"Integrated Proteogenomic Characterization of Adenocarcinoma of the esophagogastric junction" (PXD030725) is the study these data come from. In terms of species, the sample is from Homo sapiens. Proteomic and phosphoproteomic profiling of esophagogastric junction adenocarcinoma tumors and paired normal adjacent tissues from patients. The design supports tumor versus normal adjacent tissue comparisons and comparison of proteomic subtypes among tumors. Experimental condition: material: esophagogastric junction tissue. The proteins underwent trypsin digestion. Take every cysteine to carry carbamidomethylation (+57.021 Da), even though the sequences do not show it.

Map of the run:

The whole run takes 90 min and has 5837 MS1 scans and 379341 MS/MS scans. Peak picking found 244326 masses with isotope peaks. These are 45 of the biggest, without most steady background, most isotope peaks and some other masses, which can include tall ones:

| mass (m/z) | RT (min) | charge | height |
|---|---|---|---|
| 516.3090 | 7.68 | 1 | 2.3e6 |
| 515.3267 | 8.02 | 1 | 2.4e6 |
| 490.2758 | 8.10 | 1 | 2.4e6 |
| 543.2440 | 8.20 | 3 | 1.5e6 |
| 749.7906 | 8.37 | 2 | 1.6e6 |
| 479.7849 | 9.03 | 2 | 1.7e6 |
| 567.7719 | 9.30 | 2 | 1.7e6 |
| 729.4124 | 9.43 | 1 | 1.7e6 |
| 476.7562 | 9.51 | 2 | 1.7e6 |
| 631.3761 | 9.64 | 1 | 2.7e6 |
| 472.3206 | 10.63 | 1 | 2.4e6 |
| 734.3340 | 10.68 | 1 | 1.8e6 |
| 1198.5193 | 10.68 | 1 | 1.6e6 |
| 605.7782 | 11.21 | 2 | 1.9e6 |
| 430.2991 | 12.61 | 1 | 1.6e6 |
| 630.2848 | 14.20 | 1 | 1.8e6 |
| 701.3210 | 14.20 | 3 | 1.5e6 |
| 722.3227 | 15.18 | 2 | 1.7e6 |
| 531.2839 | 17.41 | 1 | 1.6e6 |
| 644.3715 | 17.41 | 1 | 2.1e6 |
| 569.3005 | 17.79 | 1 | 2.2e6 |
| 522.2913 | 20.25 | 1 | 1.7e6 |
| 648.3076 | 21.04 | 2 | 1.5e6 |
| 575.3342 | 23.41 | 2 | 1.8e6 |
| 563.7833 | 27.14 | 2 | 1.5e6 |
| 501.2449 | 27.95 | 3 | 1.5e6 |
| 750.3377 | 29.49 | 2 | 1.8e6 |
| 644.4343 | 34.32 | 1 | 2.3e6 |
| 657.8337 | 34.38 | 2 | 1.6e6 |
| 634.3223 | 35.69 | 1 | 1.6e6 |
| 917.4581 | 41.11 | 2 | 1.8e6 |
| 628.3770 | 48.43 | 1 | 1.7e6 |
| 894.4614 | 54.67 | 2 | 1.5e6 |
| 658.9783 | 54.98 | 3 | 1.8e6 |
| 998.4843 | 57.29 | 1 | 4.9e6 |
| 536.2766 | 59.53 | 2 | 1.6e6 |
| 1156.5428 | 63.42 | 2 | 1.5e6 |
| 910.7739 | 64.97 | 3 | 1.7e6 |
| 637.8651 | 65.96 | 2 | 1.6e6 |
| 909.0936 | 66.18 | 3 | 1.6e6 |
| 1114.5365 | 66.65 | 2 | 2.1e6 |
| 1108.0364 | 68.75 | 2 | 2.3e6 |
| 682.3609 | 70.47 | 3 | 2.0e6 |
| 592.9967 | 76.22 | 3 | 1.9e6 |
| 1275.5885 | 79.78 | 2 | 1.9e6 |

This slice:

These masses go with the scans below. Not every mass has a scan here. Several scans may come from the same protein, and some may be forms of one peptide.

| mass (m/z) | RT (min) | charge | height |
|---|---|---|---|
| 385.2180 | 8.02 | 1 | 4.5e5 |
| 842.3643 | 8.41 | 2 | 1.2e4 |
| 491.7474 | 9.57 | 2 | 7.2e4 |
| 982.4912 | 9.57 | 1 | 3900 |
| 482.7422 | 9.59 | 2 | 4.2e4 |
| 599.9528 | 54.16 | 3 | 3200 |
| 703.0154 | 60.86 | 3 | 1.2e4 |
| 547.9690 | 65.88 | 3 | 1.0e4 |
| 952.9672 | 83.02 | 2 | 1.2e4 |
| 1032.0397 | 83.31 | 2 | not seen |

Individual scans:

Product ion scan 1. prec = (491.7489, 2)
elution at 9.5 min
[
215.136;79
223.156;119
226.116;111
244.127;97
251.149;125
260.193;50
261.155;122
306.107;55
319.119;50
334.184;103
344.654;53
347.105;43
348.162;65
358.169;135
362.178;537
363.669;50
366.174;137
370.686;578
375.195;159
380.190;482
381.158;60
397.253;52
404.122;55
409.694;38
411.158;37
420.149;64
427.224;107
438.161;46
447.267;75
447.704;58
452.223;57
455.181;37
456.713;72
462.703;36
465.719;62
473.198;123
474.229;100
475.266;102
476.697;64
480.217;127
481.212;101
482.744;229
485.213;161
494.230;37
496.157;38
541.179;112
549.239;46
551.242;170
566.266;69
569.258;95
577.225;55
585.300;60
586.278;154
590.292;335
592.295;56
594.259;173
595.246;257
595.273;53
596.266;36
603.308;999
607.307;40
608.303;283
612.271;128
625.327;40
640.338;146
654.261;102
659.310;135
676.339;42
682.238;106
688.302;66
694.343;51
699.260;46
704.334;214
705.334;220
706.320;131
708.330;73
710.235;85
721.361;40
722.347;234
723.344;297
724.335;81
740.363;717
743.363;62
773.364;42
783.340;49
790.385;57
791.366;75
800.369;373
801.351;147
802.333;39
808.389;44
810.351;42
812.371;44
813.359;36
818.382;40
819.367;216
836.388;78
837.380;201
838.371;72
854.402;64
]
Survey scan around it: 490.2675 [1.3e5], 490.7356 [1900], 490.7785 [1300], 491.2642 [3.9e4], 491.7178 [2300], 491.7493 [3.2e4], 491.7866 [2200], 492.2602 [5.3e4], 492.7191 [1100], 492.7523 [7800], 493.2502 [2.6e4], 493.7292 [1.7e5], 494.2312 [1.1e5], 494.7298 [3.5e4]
Peak assignments: 215.136 a2 | 223.156 int(LH-CO) | 244.127 y2-NH3 | 251.149 int(LH) | 261.155 y2 | 358.169 y3-NH3 | 362.178 b3-H2O | 366.174 int(HLD) | 370.686 y6 2+ | 375.195 y3 | 380.190 b3 | 409.694 b7-H2O 2+ | 427.224 y7 2+ | 473.198 y4-NH3 | 475.266 b4-H2O | 480.217 int(HLDN) | 482.744 precursor-H2O 2+ | 585.300 y5-H2O | 586.278 y5-NH3 | 590.292 b5-H2O | 603.308 y5 | 608.303 b5 | 704.334 b6-H2O | 722.347 b6 | 723.344 y6-NH3 | 740.363 y6 | 808.389 a7 | 818.382 b7-H2O | 819.367 b7-NH3 | 836.388 b7
Rank 1: ELHLDNNK (firm)
Source protein: Biglycan (BGN, P21810) (or a close relative)

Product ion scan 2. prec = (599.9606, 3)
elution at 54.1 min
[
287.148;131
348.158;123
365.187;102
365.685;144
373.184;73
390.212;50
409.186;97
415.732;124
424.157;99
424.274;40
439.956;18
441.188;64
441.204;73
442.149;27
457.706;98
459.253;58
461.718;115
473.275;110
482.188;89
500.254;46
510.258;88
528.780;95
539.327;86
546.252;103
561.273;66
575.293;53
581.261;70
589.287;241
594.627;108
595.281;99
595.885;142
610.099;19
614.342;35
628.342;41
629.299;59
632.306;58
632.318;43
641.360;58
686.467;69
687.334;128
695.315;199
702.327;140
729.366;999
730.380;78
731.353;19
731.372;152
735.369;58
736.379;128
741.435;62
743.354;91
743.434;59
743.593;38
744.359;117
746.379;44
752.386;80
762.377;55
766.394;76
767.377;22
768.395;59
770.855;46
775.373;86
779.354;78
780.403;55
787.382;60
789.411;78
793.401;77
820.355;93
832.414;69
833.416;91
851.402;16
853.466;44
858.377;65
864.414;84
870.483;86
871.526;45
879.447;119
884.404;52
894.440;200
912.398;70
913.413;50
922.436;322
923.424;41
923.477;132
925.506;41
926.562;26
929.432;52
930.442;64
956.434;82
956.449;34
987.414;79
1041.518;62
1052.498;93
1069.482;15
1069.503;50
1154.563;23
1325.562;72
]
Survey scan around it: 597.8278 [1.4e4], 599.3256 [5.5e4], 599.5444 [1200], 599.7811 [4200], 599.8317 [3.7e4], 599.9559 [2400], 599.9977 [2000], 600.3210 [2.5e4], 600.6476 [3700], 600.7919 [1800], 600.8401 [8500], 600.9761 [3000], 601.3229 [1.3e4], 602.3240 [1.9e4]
Peak assignments: 348.158 b5 2+ | 365.187 y6 2+ | 461.718 b7 2+ | 632.318 y5 | 695.315 b5 | 729.366 y6 | 736.379 y12 2+ | 894.440 a7 | 922.436 b7 | 1052.498 b8-NH3 | 1069.503 b8
Rank 1: YYRPDLNFPCSLPR (good)
Source protein: Ubiquitin-associated and SH3 domain-containing protein A (UBASH3A, P57075)

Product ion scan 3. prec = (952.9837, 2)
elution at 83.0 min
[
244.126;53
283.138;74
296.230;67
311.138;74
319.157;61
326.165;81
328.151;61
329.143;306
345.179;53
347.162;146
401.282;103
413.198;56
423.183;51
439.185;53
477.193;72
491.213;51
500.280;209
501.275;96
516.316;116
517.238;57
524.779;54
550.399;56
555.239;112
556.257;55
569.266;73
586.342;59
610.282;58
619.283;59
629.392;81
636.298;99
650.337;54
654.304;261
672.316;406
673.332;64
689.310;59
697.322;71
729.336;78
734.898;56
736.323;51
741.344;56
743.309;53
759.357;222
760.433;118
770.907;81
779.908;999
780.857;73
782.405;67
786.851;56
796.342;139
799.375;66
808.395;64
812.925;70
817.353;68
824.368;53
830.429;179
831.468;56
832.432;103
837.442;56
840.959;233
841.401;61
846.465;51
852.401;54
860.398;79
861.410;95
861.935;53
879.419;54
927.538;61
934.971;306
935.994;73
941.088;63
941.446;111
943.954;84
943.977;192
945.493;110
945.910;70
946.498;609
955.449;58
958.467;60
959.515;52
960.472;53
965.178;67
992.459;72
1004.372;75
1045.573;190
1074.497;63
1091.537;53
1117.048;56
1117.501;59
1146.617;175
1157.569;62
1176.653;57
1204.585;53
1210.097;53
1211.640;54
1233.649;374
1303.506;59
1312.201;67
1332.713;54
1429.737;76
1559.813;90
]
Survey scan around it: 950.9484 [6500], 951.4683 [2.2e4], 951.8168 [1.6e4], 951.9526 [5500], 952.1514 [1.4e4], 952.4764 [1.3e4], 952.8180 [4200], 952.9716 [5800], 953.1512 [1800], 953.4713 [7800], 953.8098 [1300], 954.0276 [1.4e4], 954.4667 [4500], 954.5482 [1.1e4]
Peak assignments: 328.151 int(TPE) | 329.143 b4-H2O | 347.162 b4 | 401.282 y3 | 516.316 y4 | 555.239 b6-H2O | 629.392 y5 | 654.304 b7-H2O | 672.316 b7 | 741.344 b8-H2O | 759.357 b8 | 760.433 y6 | 770.907 y14-H2O 2+ | 779.908 y14 2+ | 830.429 y15 2+ | 831.468 y7 | 860.398 b9 | 941.446 b10-H2O | 943.977 precursor-H2O 2+ | 946.498 y8 | 1045.573 y9 | 1074.497 b11 | 1146.617 y10 | 1233.649 y11 | 1332.713 y12
Rank 1: TGSTPEVSTVDAMLDLIR (firm)
Source protein: Excitatory amino acid transporter 3 (SLC1A1, P43005)

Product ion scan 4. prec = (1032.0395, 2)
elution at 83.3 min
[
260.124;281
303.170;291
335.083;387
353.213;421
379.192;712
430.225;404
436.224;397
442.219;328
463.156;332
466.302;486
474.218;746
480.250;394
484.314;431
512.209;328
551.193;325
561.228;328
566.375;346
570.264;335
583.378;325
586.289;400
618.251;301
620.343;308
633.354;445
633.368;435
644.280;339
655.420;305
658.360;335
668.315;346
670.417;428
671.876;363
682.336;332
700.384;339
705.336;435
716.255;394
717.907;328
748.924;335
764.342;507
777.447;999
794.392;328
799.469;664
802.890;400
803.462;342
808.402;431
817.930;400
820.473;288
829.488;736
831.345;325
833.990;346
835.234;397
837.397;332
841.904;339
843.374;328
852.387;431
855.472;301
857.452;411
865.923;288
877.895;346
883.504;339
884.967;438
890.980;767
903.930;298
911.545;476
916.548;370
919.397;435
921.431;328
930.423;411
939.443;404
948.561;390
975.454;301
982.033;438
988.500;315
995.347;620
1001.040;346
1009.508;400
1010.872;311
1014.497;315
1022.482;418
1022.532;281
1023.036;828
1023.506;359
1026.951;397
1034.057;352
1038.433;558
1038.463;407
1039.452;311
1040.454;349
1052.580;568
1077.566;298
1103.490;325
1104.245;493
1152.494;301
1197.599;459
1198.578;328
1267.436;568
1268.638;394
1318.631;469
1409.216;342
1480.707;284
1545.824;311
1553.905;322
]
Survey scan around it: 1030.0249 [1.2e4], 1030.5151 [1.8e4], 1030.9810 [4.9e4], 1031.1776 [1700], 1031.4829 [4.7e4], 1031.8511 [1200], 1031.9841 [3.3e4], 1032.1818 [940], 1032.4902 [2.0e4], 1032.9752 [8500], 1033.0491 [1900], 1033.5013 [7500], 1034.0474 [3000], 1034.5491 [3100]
Peak assignments: 474.218 y4 | 633.354 b6 | 700.384 y6 | 829.488 b8-H2O | 884.967 y16-H2O 2+ | 1023.036 precursor-H2O 2+ | 1103.490 y9 | 1198.578 y10-H2O
Rank 1: LYSGVLITLENCLLPDDK (tentative)
Source protein: Cyclin-L2 (CCNL2, Q96S94), if the peptide is right

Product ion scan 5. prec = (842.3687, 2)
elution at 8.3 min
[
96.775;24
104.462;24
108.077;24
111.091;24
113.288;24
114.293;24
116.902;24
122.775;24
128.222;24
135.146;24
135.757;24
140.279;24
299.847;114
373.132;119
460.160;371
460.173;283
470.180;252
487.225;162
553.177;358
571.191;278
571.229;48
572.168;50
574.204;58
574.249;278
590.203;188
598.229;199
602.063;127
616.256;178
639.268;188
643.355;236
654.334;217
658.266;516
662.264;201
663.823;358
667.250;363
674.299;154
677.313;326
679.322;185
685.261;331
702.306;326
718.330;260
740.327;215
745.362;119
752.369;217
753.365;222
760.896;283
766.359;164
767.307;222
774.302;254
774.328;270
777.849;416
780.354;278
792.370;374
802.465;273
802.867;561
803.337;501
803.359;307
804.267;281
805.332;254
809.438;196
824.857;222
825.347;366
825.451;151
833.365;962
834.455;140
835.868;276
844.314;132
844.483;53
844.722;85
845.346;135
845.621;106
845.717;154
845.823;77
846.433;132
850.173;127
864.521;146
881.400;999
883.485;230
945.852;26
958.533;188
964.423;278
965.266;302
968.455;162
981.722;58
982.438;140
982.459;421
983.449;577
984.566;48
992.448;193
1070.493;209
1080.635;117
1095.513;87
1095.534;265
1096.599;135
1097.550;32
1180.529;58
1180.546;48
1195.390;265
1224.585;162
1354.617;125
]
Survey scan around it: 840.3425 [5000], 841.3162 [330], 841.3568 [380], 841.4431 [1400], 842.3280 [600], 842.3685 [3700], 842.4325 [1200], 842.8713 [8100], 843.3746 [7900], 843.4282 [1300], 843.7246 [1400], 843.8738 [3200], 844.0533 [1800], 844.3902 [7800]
Peak assignments: 460.173 b4 | 571.191 b5-H2O | 674.299 a6 | 677.313 y11 2+ | 685.261 b6-NH3 | 702.306 b6 | 752.369 y6 | 777.849 y13 2+ | 803.337 b7 | 833.365 precursor-H2O 2+ | 881.400 y7 | 964.423 y8-H2O | 982.459 y8 | 1095.534 y9 | 1224.585 y10
Rank 1: ESNEELTESCETKK (firm)
Source protein: Kininogen-1 (KNG1, P01042)

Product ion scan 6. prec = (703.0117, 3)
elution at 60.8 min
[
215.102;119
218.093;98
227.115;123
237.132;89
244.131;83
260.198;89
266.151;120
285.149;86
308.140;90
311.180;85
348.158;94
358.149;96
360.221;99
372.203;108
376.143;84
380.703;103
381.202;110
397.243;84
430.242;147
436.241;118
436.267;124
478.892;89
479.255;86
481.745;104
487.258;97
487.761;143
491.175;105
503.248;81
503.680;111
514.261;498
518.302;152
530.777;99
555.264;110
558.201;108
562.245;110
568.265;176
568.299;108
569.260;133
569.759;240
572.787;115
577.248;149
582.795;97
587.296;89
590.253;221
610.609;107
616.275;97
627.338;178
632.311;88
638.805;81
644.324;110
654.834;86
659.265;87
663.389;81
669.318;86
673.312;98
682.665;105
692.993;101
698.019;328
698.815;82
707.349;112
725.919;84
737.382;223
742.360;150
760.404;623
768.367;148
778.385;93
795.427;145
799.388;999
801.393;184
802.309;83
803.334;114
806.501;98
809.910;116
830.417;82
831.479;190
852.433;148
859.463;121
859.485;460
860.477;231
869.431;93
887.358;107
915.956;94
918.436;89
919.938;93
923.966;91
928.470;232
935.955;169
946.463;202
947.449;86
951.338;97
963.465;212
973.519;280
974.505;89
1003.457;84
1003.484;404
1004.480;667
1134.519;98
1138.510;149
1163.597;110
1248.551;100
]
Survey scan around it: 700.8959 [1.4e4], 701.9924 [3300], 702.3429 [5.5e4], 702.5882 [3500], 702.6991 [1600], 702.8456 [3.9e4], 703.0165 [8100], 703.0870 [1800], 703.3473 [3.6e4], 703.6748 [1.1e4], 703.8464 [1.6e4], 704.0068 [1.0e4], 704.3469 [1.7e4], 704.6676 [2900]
Peak assignments: 227.115 y2 | 237.132 b2 | 380.703 b8 2+ | 430.242 b9 2+ | 487.258 b10 2+ | 514.261 y5 | 518.302 b5 | 572.787 b12-NH3 2+ | 616.275 y12-NH3 2+ | 627.338 y6 | 654.834 b13 2+ | 742.360 y7 | 760.404 b8 | 799.388 y8 | 831.479 a9 | 859.485 b9 | 928.470 y9-H2O | 935.955 y19 2+ | 946.463 y9 | 973.519 b10 | 1003.484 y10 | 1004.480 y20 2+ | 1134.519 y11 | 1248.551 y12
Rank 1: VHPLAGQGVNMGFGDISSLAH (firm)
Source protein: Ubiquinone biosynthesis monooxygenase COQ6, mitochondrial (COQ6, Q9Y2Z9)

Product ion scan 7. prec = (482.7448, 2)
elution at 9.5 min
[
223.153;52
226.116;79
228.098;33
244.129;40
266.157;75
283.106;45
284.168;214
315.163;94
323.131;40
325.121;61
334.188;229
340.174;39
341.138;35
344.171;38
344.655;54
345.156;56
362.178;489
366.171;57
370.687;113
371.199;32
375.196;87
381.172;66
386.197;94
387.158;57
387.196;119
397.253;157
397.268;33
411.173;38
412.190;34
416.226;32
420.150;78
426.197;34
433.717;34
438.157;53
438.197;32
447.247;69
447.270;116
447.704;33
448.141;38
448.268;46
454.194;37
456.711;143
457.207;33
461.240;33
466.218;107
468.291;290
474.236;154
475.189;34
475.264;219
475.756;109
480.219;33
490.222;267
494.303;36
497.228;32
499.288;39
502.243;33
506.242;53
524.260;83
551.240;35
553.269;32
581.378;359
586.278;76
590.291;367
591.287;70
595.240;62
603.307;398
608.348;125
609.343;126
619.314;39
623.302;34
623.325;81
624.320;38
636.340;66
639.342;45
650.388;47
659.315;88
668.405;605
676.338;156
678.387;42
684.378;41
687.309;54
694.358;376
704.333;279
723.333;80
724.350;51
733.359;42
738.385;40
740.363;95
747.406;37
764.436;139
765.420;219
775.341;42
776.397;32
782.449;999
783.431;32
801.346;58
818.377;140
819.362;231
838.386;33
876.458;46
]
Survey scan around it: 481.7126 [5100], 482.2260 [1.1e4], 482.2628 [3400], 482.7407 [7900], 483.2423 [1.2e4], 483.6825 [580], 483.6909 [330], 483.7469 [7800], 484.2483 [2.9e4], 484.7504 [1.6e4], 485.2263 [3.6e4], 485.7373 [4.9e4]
Compared with scan 1, the neutral mass is about 18.01 Da lighter. The peaks in common include that scan's y3, y5, y6 and y6 2+. Moved by the same mass: scan 1's b3 to 362.178, b5 to 590.291, b6 to 704.333, b7 to 818.377.
Peak assignments: 244.129 y2-NH3 | 334.188 a3 | 344.171 b3-H2O | 362.178 b3 | 370.687 y6 2+ | 375.196 y3 | 447.270 a4 | 474.236 precursor-NH3 2+ | 475.264 b4 | 480.219 int(HLDN) | 490.222 y4 | 586.278 y5-NH3 | 590.291 b5 | 603.307 y5 | 676.338 a6 | 687.309 b6-NH3 | 704.333 b6 | 723.333 y6-NH3 | 740.363 y6 | 801.346 b7-NH3 | 818.377 b7
Rank 1: [-18.0106]-ELHLDNNK (fair)
Source protein: Biglycan (BGN, P21810) (or a close relative), if the peptide is right

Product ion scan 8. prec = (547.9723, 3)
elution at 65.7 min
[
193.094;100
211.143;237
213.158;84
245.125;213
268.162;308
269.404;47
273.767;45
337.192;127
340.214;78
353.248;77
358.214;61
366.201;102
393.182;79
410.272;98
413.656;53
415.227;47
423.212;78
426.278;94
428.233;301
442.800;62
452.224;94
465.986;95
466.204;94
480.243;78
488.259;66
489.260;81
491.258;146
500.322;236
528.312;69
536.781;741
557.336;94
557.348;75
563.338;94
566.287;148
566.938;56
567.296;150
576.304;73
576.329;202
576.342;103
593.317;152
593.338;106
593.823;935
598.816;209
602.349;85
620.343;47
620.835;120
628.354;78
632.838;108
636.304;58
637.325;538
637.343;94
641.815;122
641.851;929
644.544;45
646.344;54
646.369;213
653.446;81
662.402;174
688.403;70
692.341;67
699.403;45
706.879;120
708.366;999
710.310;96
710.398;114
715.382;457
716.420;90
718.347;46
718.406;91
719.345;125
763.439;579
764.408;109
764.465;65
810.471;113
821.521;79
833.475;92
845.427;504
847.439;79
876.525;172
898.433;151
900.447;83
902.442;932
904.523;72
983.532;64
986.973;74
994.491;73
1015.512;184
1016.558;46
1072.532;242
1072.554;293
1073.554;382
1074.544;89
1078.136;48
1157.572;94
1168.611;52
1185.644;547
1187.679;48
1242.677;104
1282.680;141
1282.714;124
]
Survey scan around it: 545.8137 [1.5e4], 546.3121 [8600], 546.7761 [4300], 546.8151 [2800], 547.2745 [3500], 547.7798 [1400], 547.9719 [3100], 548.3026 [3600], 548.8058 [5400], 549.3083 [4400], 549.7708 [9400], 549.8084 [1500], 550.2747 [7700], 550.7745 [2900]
Peak assignments: 211.143 int(PL) | 213.158 b2 | 245.125 int(FP) | 268.162 int(PLG) | 423.212 y7 2+ | 428.233 y12 3+ | 536.781 y10 2+ | 566.287 y4 | 593.317 y11 2+ | 632.838 y12-H2O 2+ | 637.325 y5 | 641.851 y12 2+ | 706.879 y13-NH3 2+ | 708.366 y6 | 715.382 y13 2+ | 845.427 y7 | 902.442 y8 | 1015.512 y9 | 1072.554 y10 | 1073.554 y10 M+1 | 1168.611 y11-NH3 | 1185.644 y11 | 1187.679 b12-H2O | 1282.680 y12
Rank 1: VLFPLGLGHAAEYVR (firm)
Source protein: Ubiquinone biosynthesis monooxygenase COQ6, mitochondrial (COQ6, Q9Y2Z9)

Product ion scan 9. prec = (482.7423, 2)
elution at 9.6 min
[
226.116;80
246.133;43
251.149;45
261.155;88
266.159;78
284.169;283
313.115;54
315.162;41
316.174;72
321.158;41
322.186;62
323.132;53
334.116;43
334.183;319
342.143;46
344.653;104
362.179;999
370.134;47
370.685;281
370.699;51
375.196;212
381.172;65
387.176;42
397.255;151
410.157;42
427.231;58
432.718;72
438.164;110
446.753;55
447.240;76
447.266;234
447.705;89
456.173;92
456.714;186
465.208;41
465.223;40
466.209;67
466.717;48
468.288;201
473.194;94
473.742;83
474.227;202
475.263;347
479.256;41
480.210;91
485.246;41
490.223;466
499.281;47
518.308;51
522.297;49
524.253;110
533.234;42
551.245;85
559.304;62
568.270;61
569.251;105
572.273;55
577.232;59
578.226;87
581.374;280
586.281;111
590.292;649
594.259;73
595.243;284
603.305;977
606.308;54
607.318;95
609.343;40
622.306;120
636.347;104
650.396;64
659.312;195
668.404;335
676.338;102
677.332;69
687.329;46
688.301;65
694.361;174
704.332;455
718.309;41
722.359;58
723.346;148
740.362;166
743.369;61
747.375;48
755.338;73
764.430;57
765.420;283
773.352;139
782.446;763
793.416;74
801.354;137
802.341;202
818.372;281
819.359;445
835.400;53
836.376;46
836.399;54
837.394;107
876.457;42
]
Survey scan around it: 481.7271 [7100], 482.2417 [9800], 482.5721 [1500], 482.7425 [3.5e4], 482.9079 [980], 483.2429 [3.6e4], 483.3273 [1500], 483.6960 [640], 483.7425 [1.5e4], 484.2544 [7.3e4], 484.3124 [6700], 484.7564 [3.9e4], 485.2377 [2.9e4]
Relative to scan 1, this peptide measures about 18.01 Da lighter. Shared peaks include that scan's y2, y3, y5, y6, y6 2+ and y7 2+. Shifted by that mass: scan 1's b3 to 362.179, b5 to 590.292, b6 to 704.332, b7 to 818.372.
Peak assignments: 251.149 int(LH) | 261.155 y2 | 334.183 a3 | 362.179 b3 | 370.685 y6 2+ | 375.196 y3 | 427.231 y7 2+ | 447.266 a4 | 473.194 y4-NH3 | 473.742 precursor-H2O 2+ | 474.227 precursor-NH3 2+ | 475.263 b4 | 479.256 int(LHLD) | 490.223 y4 | 572.273 b5-H2O | 586.281 y5-NH3 | 590.292 b5 | 603.305 y5 | 676.338 a6 | 704.332 b6 | 722.359 y6-H2O | 723.346 y6-NH3 | 740.362 y6 | 801.354 b7-NH3 | 818.372 b7
Rank 1: [-18.0106]-ELHLDNNK (good)
Source protein: Biglycan (BGN, P21810) (or a close relative)

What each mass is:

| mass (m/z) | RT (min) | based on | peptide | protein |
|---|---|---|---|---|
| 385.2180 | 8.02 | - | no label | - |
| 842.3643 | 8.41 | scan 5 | ESNEELTESCETKK | KNG1 |
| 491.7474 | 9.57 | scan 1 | ELHLDNNK | BGN (or a close relative) |
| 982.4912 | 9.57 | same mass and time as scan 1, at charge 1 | ELHLDNNK | BGN (or a close relative) |
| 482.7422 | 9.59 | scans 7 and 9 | [-18.0106]-ELHLDNNK | BGN (or a close relative) |
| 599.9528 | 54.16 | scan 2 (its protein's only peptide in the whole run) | YYRPDLNFPCSLPR | UBASH3A (rests on one peptide) |
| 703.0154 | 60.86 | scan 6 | VHPLAGQGVNMGFGDISSLAH | COQ6 |
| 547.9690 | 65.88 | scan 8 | VLFPLGLGHAAEYVR | COQ6 |
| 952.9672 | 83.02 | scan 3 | TGSTPEVSTVDAMLDLIR | SLC1A1 |
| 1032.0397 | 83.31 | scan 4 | LYSGVLITLENCLLPDDK (uncertain) | CCNL2, if the peptide is right |

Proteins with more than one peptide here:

- Scans 6 and 8: 2 peptides of Ubiquinone biosynthesis monooxygenase COQ6, mitochondrial (COQ6, Q9Y2Z9). These scans cover residues 344-358 and 371-391 of its 468 residues.